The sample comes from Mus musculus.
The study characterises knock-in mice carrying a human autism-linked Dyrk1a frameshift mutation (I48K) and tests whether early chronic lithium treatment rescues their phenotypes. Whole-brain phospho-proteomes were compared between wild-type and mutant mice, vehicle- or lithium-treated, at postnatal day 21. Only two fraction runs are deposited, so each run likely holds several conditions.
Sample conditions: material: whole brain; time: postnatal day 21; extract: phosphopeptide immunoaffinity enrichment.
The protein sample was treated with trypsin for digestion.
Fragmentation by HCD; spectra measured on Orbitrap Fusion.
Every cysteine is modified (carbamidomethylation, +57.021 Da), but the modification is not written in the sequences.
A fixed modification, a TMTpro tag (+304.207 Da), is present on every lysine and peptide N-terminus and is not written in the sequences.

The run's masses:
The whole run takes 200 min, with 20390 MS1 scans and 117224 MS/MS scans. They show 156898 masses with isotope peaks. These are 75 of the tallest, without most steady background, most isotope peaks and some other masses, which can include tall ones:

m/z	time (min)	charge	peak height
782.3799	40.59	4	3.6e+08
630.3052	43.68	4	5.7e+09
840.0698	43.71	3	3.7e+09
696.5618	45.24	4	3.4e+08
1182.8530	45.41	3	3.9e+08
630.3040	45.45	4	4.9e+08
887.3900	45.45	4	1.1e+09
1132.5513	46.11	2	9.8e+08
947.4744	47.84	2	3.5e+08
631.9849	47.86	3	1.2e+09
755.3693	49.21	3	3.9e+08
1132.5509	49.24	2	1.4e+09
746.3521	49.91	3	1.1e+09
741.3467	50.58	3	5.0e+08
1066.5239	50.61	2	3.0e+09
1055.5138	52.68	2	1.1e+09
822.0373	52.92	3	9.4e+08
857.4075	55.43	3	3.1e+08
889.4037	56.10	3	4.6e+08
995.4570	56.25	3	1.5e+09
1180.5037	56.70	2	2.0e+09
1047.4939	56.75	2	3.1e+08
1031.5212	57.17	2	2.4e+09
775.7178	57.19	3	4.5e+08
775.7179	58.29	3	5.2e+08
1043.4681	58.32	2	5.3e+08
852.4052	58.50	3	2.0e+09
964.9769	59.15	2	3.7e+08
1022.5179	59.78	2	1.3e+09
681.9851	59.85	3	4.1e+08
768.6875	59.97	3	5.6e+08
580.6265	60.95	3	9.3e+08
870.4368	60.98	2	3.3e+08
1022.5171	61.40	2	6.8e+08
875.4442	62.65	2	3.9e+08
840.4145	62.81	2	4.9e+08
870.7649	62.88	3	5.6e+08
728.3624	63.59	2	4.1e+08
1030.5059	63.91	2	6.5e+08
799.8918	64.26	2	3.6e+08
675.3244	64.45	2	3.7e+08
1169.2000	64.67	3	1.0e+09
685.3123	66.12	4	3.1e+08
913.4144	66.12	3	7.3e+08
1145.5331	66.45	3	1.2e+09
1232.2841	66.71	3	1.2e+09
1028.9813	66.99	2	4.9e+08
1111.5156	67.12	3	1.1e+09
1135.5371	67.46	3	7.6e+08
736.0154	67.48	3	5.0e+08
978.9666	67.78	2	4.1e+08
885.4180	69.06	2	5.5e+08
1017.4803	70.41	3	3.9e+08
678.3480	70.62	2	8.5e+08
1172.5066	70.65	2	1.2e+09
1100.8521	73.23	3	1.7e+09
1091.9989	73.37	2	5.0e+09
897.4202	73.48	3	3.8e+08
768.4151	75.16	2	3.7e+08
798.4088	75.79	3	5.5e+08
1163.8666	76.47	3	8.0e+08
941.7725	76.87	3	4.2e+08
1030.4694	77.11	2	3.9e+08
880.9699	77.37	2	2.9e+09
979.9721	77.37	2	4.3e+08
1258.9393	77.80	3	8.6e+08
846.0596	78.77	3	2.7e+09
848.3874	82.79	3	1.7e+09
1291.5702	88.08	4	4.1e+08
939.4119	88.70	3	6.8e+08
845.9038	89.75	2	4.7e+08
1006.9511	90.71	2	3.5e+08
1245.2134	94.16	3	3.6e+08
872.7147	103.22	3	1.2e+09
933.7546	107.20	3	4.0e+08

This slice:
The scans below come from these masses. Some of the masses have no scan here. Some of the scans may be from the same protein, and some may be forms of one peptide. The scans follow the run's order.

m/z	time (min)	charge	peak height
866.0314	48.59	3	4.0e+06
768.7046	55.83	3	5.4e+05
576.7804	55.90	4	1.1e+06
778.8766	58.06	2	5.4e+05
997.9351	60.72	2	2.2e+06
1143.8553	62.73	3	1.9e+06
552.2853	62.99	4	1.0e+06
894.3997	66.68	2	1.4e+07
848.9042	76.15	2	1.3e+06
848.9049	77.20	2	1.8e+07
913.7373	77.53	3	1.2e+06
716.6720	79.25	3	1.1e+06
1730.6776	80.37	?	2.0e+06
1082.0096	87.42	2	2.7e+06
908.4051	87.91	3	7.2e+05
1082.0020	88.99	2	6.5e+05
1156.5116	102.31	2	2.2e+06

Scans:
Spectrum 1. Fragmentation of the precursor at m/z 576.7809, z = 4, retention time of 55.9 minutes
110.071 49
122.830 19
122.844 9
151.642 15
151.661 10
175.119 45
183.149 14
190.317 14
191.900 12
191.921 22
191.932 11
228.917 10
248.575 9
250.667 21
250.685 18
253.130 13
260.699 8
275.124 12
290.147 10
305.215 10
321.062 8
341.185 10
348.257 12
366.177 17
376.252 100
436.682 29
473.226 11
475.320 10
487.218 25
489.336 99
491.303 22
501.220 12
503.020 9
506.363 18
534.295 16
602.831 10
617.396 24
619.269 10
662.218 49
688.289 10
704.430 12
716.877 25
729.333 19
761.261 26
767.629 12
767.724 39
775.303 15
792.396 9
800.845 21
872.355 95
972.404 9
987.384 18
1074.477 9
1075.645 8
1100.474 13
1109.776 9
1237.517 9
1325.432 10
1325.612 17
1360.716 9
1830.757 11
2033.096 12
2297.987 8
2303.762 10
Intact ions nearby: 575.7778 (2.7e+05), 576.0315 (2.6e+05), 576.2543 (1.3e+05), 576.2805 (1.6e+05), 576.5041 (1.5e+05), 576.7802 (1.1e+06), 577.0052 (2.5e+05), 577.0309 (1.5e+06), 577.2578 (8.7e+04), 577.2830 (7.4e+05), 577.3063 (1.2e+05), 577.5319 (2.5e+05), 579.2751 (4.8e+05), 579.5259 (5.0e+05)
Fragment assignments:
175.119  y1+
290.147  y2+
662.218  y4+
775.303  y5+
872.355  y6+
436.682  y6++
987.384  y7+
1100.474  y8+
1237.517  y9+
619.269  y9++
800.845  y12++
376.252  b1+
489.336  b2+
617.396  b3+
704.430  b4+
534.295  b7++
716.877  b10++
348.257  a1+
275.124  int. HH
366.177  int. HID
501.220  int. PEHH
729.333  int. PEHHID
110.071  H immonium
305.215  tag ion
Peptide: ALQSPEHHIDPIY(ph)EDR 99%

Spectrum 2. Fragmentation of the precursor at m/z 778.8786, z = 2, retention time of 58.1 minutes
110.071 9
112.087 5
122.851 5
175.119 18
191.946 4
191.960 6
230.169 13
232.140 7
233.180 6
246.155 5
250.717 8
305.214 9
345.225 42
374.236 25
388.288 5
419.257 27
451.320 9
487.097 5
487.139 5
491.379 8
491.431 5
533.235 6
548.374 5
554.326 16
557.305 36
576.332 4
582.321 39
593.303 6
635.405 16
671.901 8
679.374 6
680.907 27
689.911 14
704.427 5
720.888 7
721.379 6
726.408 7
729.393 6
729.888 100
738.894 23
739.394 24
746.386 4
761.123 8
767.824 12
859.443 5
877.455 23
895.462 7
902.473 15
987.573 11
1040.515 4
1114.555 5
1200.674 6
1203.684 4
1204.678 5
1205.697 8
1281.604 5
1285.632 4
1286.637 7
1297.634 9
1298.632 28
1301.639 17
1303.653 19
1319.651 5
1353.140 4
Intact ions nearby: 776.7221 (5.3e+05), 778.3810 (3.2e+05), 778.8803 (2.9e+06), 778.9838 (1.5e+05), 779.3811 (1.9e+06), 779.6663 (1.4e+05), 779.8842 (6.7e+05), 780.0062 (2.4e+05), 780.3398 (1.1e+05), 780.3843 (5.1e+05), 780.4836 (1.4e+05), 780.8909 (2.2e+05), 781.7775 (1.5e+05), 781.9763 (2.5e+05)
Fragment assignments:
175.119  y1+
232.140  y2+
345.225  y3+
557.305  y5+
419.257  b1+
582.321  b2+
679.374  b3+
877.455  y9-H3PO4+
1040.515  y10-H3PO4+
902.473  b6-H3PO4+
1114.555  b8-H3PO4+
554.326  a2+
729.888  parent-H3PO4++
112.087  R-NH3 immonium
305.214  tag ion
Peptide: NYPPGS(ph)PDLGR 99%

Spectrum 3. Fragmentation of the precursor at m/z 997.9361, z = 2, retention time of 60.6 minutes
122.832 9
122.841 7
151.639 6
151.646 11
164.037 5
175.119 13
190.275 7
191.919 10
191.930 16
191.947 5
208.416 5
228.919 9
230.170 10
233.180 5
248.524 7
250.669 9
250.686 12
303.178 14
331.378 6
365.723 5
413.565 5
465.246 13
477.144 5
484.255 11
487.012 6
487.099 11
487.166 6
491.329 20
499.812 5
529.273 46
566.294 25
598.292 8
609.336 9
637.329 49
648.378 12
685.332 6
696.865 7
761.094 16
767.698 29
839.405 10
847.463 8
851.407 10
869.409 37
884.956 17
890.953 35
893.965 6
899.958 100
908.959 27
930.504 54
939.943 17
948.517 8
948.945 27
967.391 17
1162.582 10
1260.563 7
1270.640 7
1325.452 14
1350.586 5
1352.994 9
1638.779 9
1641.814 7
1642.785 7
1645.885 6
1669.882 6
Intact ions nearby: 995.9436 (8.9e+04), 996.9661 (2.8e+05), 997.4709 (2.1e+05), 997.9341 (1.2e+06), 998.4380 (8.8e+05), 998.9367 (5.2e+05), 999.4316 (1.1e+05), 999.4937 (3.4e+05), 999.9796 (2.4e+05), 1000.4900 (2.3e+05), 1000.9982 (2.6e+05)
Fragment assignments:
175.119  y1+
303.178  y2+
529.273  y4+
967.391  y8+
465.246  b1+
566.294  b2+
637.329  b3+
847.463  b5+
598.292  y5-H3PO4+
685.332  y6-H3PO4+
869.409  y8-H3PO4+
1260.563  y11-H3PO4+
930.504  b6-H3PO4+
609.336  a3+
948.945  parent-H3PO4++
Peptide: CTAPLT(ph)PSSS(ph)PEQR 95%

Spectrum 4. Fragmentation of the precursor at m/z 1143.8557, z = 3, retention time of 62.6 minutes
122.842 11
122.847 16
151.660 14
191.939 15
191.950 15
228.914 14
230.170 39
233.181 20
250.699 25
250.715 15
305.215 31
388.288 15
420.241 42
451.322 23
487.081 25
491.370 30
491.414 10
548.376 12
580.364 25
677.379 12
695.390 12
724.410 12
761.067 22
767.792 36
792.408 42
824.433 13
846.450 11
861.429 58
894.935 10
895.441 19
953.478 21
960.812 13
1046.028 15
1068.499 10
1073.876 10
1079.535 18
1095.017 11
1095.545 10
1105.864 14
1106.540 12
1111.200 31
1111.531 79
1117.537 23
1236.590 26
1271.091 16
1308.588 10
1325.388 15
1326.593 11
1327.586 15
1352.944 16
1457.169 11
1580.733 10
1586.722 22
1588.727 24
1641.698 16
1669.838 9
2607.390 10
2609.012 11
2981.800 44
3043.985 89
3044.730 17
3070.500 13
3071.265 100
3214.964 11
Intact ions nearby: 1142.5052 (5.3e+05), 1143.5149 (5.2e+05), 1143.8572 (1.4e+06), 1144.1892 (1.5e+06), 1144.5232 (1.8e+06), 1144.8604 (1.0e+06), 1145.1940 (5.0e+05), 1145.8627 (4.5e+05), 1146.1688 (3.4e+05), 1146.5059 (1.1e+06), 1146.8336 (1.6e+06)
Fragment assignments:
451.322  y1+
580.364  y2+
695.390  y3+
824.433  y4+
953.478  y5+
1068.499  y6+
1326.593  y8+
1641.698  y11+
420.241  b1+
894.935  b11++
677.379  y3-H2O+
1308.588  y8-H2O+
1271.091  y17-NH3++
861.429  b6-H3PO4+
724.410  b9-H3PO4++
1111.200  parent-H3PO4+++
305.215  tag ion
895.441  b11++ M+1
1111.531  parent-H3PO4+++ M+1
1327.586  y8+ M+1
Peptide: N(deam)GS(ph)LDSPGKQDAEDEEDEEDEK 90%

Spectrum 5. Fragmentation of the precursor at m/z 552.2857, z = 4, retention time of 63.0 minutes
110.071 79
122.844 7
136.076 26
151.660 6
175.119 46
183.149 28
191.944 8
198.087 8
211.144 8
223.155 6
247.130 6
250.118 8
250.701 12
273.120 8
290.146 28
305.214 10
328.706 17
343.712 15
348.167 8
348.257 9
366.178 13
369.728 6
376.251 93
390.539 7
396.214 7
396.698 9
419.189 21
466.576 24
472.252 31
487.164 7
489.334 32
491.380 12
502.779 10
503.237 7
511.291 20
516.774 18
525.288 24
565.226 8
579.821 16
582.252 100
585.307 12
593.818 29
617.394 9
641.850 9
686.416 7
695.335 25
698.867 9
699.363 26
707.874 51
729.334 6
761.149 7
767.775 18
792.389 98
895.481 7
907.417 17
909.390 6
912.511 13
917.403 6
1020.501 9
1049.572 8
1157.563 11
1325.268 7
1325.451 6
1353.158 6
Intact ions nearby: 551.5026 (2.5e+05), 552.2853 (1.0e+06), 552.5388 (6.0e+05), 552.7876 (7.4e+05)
Compared with scan 1, the neutral mass is about 97.98 Da lighter. Shared peaks include scan 1's b1+, b2+, b3+, y1+ and y2+.
Fragment assignments:
175.119  y1+
290.146  y2+
419.189  y3+
582.252  y4+
695.335  y5+
348.167  y5++
792.389  y6+
396.698  y6++
907.417  y7+
1020.501  y8+
1157.563  y9+
376.251  b1+
489.334  b2+
617.394  b3+
686.416  b4+
912.511  b6+
1049.572  b7+
525.288  b7++
593.818  b8++
396.214  b8+++
707.874  b10++
472.252  b10+++
273.120  y2-NH3+
565.226  y4-NH3+
895.481  b6-NH3+
516.774  b7-NH3++
585.307  b8-NH3++
641.850  b9-NH3++
698.867  b10-H2O++
699.363  b10-NH3++
348.257  a1+
183.149  int. PI-CO
198.087  int. QS(-h2o)
211.144  int. PI
366.178  int. HID
503.237  int. HHID
729.334  int. PEHHID
110.071  H immonium
136.076  Y immonium
305.214  tag ion
Peptide: ALQS(-h2o)PEHHIDPIYEDR 90%

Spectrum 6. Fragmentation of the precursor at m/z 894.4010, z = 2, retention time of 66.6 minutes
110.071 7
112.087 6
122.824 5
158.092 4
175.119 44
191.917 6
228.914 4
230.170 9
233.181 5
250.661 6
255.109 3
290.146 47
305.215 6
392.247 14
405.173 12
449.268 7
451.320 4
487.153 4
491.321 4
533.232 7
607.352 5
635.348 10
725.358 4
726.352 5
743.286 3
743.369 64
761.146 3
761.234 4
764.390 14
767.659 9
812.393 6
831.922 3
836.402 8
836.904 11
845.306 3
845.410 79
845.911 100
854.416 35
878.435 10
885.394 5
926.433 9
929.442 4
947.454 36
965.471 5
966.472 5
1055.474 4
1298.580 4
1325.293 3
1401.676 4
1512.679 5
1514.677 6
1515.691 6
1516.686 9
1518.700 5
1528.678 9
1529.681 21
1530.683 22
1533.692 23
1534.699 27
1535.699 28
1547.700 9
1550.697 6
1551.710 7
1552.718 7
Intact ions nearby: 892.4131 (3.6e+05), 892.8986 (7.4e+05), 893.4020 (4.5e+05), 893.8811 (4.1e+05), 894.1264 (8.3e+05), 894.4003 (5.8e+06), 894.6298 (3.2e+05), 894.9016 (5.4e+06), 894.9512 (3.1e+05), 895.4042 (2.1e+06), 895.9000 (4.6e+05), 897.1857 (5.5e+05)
Fragment assignments:
175.119  y1+
290.146  y2+
405.173  y3+
533.232  y4+
743.369  y6+
392.247  b1+
449.268  b2+
635.348  b3+
764.390  b4+
878.435  b5+
158.092  y1-NH3+
725.358  y6-H2O+
812.393  y7-H3PO4+
926.433  y8-H3PO4+
1055.474  y9-H3PO4+
1298.580  y11-H3PO4+
947.454  b6-H3PO4+
1515.691  b11-H3PO4+
607.352  a3+
845.410  parent-H3PO4++
885.394  parent-H2O++
112.087  R-NH3 immonium
305.215  tag ion
845.911  parent-H3PO4++ M+1
1516.686  b11-H3PO4+ M+1
Peptide: SGWENS(ph)PLQDDR 99%

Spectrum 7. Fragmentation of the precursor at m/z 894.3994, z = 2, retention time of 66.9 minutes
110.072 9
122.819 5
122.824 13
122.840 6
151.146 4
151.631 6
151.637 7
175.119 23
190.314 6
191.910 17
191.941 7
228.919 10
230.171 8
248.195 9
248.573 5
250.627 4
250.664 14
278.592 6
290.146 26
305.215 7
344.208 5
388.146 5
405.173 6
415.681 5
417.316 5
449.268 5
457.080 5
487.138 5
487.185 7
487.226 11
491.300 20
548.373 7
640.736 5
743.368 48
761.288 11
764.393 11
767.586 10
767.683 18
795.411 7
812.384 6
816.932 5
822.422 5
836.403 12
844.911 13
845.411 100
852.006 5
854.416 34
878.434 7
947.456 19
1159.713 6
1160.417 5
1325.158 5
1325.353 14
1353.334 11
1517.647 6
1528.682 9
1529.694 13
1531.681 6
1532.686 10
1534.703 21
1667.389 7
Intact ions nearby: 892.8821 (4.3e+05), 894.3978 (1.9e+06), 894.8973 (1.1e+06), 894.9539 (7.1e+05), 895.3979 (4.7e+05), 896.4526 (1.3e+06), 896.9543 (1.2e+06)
Same precursor as scan 6 and at about the same time. Recurring here: that scan's b2+, b4+, b5+, y1+, y2+, y3+ and y6+.
Fragment assignments:
175.119  y1+
290.146  y2+
405.173  y3+
743.368  y6+
449.268  b2+
764.393  b4+
878.434  b5+
388.146  y3-NH3+
812.384  y7-H3PO4+
947.456  b6-H3PO4+
845.411  parent-H3PO4++
305.215  tag ion
Peptide: SGWENS(ph)PLQDDR 99%

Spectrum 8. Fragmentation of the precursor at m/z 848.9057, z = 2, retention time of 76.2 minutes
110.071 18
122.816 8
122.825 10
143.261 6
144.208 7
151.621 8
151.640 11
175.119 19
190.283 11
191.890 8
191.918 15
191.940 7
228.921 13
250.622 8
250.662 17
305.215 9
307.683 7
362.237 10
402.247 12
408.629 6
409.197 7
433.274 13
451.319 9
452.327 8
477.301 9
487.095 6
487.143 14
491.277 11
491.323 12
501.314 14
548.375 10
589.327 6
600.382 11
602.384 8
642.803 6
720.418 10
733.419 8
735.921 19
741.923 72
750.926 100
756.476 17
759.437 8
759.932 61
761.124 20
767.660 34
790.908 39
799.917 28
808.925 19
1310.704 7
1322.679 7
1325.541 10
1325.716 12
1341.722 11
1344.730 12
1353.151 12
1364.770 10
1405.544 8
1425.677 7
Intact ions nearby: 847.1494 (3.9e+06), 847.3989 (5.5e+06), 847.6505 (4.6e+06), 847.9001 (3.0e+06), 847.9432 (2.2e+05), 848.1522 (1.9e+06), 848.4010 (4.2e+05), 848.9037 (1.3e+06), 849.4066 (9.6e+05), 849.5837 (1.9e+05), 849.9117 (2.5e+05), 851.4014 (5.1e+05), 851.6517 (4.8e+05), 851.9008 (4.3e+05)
Fragment assignments:
175.119  y1+
402.247  y3+
501.314  y4+
600.382  y5+
756.476  y7+
362.237  b1+
433.274  b2+
589.327  b4-H3PO4+
799.917  parent-H3PO4++
305.215  tag ion
Peptide: GASS(ph)SS(ph)GVVVQVR 25%; GAS(ph)SSS(ph)GVVVQVR 20%; GASS(ph)S(ph)SGVVVQVR 15%; GASSS(ph)S(ph)GVVVQVR 15%
These differ only in where the modification sits.

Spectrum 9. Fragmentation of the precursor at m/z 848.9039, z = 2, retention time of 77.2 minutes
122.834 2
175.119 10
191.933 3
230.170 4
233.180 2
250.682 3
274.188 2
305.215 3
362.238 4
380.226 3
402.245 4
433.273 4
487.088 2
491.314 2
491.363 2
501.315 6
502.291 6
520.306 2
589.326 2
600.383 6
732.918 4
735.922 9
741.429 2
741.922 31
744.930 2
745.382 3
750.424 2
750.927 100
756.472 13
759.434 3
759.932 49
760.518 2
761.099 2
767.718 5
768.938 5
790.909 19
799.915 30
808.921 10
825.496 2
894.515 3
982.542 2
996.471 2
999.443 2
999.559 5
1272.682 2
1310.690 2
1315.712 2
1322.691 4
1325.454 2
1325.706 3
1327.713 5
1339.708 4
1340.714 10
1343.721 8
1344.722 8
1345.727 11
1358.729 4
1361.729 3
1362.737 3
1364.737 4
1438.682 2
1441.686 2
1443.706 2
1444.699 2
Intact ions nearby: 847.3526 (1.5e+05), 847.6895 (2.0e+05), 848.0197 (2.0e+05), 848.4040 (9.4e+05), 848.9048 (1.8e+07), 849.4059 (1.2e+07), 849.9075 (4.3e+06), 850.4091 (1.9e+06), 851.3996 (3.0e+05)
Fragment assignments:
175.119  y1+
274.188  y2+
402.245  y3+
501.315  y4+
600.383  y5+
756.472  y7+
362.238  b1+
433.273  b2+
825.496  y8-H3PO4+
999.559  y10-H3PO4+
502.291  b3-H3PO4+
589.326  b4-H3PO4+
999.443  b8-H3PO4+
799.915  parent-H3PO4++
305.215  tag ion
Peptide: GAS(ph)SSS(ph)GVVVQVR 75%; GAS(ph)SS(ph)SGVVVQVR 15%; GASS(ph)SS(ph)GVVVQVR 5%
These differ only in where the modification sits.

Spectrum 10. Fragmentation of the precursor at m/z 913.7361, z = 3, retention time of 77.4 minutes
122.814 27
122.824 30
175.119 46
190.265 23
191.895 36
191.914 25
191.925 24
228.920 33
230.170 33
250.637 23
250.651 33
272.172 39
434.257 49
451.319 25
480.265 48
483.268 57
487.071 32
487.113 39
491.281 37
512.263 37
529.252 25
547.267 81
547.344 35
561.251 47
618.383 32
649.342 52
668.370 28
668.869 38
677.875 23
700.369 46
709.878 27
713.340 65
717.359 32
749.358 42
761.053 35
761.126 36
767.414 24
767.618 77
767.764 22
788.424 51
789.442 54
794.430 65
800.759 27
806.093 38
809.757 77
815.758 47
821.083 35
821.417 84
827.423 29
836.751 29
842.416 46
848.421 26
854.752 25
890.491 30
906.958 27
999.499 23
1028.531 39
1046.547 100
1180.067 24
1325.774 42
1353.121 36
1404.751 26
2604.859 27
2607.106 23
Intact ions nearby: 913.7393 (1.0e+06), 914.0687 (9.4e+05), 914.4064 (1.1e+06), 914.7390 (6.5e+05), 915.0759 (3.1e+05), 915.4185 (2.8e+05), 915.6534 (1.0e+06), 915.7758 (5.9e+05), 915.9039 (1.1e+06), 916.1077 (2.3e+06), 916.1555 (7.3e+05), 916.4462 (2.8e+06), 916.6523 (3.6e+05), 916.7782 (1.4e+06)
Fragment assignments:
175.119  y1+
547.267  y4+
561.251  y9++
434.257  b1+
547.344  b2+
618.383  b3+
789.442  b5+
890.491  b6+
483.268  y4-CH4SO+
529.252  y4-H2O+
713.340  y6-H3PO4+
512.263  y9-H3PO4++
749.358  y13-H3PO4++
1046.547  b8-H3PO4+
Peptide: ELAGNTSS(ph)PPLS(ph)PGRPS(ph)PM(ox)QR 65%; ELAGNTS(ph)SPPLS(ph)PGRPS(ph)PM(ox)QR 30%
These differ only in where the modification sits.

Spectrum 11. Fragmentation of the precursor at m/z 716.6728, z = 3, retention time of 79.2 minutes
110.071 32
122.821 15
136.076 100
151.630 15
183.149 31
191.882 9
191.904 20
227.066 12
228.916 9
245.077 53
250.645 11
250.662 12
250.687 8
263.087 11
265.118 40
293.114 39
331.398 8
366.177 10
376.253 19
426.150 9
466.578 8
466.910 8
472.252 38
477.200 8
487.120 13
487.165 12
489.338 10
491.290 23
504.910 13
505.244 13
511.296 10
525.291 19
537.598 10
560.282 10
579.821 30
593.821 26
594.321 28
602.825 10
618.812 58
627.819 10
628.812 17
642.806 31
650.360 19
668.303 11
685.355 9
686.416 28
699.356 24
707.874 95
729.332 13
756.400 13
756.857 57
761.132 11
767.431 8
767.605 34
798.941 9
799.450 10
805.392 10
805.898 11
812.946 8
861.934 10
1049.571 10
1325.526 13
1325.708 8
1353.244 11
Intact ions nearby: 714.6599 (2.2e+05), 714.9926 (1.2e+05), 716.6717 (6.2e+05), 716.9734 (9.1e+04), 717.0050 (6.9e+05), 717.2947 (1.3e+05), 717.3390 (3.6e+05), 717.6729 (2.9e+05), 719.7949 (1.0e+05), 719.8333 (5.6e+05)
Fragment assignments:
263.087  y2+
426.150  y3+
376.253  b1+
489.338  b2+
642.806  b8++
699.356  b9++
756.857  b10++
805.392  b11++
861.934  b12++
245.077  y2-H2O+
686.416  b4-H3PO4+
1049.571  b7-H3PO4+
525.291  b7-H3PO4++
593.821  b8-H3PO4++
650.360  b9-H3PO4++
707.874  b10-H3PO4++
756.400  b11-H3PO4++
812.946  b12-H3PO4++
265.118  int. YE-CO
293.114  int. YE
366.177  int. HID
729.332  int. PEHHID
110.071  H immonium
136.076  Y immonium
594.321  b8-H3PO4++ M+1
805.898  b11++ M+1
Peptide: ALQS(ph)PEHHIDPIYED 99%

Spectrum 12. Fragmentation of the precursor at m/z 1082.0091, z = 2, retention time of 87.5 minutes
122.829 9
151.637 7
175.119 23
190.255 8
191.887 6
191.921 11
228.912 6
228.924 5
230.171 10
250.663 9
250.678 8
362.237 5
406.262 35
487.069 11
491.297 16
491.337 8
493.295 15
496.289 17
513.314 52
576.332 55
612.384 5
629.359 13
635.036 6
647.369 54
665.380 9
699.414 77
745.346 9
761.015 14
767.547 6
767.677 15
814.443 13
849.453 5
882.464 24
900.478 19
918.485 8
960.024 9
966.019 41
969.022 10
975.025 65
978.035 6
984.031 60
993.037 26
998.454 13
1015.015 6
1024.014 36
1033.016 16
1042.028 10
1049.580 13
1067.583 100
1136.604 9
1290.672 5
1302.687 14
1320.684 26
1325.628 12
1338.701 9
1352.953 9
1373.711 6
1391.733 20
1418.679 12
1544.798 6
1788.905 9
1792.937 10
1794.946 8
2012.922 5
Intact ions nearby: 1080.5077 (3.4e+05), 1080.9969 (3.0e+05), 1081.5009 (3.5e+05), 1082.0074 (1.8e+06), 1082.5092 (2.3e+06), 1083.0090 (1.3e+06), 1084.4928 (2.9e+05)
Fragment assignments:
175.119  y1+
513.314  y4+
612.384  y5+
699.414  y6+
814.443  y7+
1067.583  y10+
1418.679  y13+
406.262  b1+
493.295  b2+
745.346  b4+
496.289  y4-NH3+
1049.580  y10-H2O+
1136.604  y11-H3PO4+
1320.684  y13-H3PO4+
1391.733  y14-H3PO4+
576.332  b3-H3PO4+
647.369  b4-H3PO4+
998.454  b7-H3PO4+
1033.016  parent-H3PO4++
Peptide: TST(ph)APSS(ph)PGVDSVPLQR 95%

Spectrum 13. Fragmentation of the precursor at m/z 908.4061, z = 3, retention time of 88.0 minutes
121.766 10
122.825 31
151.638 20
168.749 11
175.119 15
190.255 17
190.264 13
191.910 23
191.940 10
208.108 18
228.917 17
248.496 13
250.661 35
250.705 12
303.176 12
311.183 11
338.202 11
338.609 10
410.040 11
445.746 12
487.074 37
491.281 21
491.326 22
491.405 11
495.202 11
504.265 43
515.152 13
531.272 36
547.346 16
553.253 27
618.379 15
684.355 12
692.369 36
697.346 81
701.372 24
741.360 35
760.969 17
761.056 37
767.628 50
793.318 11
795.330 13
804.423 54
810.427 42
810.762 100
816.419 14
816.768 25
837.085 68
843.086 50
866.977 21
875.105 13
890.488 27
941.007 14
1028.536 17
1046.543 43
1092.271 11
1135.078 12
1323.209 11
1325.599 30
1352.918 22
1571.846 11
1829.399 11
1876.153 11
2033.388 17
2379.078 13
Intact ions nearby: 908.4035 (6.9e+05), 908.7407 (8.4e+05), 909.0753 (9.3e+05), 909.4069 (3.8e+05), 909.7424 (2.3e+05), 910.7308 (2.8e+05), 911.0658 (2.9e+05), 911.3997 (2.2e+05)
Fragment assignments:
175.119  y1+
303.176  y2+
531.272  y4+
795.330  y6+
553.253  y9++
547.346  b2+
618.379  b3+
890.488  b6+
697.346  y6-H3PO4+
504.265  y9-H3PO4++
741.360  y13-H3PO4++
1046.543  b8-H3PO4+
311.183  int. PGR
Peptide: ELAGNTSS(ph)PPLS(ph)PGRPS(ph)PMQR 65%; ELAGNTS(ph)SPPLS(ph)PGRPS(ph)PMQR 20%
These differ only in where the modification sits.

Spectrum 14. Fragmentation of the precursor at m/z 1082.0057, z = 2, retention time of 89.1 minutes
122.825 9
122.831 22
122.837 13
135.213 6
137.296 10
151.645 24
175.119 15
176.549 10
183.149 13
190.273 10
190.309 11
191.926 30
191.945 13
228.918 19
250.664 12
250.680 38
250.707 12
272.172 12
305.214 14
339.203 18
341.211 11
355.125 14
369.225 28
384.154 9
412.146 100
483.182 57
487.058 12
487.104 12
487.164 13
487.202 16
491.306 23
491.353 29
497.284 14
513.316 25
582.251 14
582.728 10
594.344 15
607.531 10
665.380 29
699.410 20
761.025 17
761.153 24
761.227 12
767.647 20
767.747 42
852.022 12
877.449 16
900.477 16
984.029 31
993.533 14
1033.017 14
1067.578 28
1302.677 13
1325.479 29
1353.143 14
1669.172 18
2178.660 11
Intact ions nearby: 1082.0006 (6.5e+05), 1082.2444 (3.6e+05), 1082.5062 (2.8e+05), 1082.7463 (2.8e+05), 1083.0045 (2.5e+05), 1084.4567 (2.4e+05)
The same precursor as scan 12, but 2 min later. A modification may sit on another residue here, which would move the fragments between the two sites. Recurring here: that scan's y1+, y4+, y6+ and y10+.
Fragment assignments:
175.119  y1+
513.316  y4+
699.410  y6+
1067.578  y10+
594.344  b3+
665.380  b4+
1033.017  parent-H3PO4++
305.214  tag ion
Peptide: TSTAPS(ph)S(ph)PGVDSVPLQR 90%

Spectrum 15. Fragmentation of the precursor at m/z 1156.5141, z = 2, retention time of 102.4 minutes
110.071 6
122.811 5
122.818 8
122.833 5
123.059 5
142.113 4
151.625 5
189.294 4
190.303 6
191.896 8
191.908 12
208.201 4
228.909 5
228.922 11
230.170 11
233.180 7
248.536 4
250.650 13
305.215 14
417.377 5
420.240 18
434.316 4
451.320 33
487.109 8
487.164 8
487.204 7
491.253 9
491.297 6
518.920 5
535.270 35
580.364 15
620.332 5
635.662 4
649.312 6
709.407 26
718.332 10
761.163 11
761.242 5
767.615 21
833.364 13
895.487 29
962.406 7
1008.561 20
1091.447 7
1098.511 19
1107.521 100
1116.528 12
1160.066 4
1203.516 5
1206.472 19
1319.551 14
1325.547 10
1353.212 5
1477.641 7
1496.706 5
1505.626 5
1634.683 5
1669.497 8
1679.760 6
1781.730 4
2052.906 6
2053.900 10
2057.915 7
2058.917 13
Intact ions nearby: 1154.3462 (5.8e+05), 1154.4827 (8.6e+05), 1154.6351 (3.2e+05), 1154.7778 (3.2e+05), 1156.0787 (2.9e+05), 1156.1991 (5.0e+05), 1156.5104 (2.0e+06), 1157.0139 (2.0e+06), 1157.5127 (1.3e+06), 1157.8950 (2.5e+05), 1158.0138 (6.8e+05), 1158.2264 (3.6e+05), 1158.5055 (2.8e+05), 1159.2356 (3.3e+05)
Fragment assignments:
451.320  y1+
580.364  y2+
709.407  y3+
895.487  y4+
1008.561  y5+
1496.706  y9+
420.240  b1+
535.270  b2+
649.312  b4+
1679.760  y12-H3PO4+
718.332  b5-H3PO4+
833.364  b6-H3PO4+
962.406  b7-H3PO4+
1091.447  b8-H3PO4+
1206.472  b9-H3PO4+
1319.551  b10-H3PO4+
1505.626  b11-H3PO4+
1634.683  b12-H3PO4+
1107.521  parent-H3PO4++
487.204  int. EEDI
305.215  tag ion
Peptide: DDGGS(ph)DEEDIWEEK 99%

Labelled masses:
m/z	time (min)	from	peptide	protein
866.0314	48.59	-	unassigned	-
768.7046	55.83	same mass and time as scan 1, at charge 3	ALQSPEHHIDPIY(ph)EDR	Ctnnd2
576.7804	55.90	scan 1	ALQSPEHHIDPIY(ph)EDR	Ctnnd2
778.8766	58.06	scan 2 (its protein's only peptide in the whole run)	NYPPGS(ph)PDLGR	Pcdh1 (rests on one peptide)
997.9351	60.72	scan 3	CTAPLT(ph)PSSS(ph)PEQR	Ppp6r3
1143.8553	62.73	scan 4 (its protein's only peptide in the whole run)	N(deam)GS(ph)LDSPGKQDAEDEEDEEDEK	Nudc (rests on one peptide)
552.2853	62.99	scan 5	ALQS(-h2o)PEHHIDPIYEDR	Ctnnd2
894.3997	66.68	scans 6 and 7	SGWENS(ph)PLQDDR	Ctnnd2
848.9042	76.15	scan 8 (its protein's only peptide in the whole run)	GASS(ph)SS(ph)GVVVQVR (only a guess)	Stum, if the peptide is right (rests on one peptide)
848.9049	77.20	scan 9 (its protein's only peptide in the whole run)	GAS(ph)SSS(ph)GVVVQVR (site uncertain)	Stum (rests on one peptide)
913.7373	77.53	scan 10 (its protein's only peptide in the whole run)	ELAGNTSS(ph)PPLS(ph)PGRPS(ph)PM(ox)QR (site uncertain)	Bcl11a (rests on one peptide)
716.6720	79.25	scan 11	ALQS(ph)PEHHIDPIYED	Ctnnd2
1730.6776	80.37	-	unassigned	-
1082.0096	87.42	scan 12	TST(ph)APSS(ph)PGVDSVPLQR	Ctnnd2
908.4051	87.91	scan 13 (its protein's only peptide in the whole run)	ELAGNTSS(ph)PPLS(ph)PGRPS(ph)PMQR (site uncertain)	Bcl11a (rests on one peptide)
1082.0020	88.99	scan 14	TSTAPS(ph)S(ph)PGVDSVPLQR	Ctnnd2
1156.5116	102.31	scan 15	DDGGS(ph)DEEDIWEEK	Ppp6r3

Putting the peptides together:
- Scans 1, 5, 6, 7, 11, 12 and 14: 4 peptides of Catenin delta-2 (Ctnnd2, O35927). These scans cover residues 409-424, 452-468 and 688-699 of its 1247 residues.
- Scans 3 and 15: 2 peptides of Protein phosphatase 6, regulatory subunit 3 (Ppp6r3, G5E8R4). These scans cover residues 613-626 and 844-857 of its 873 residues.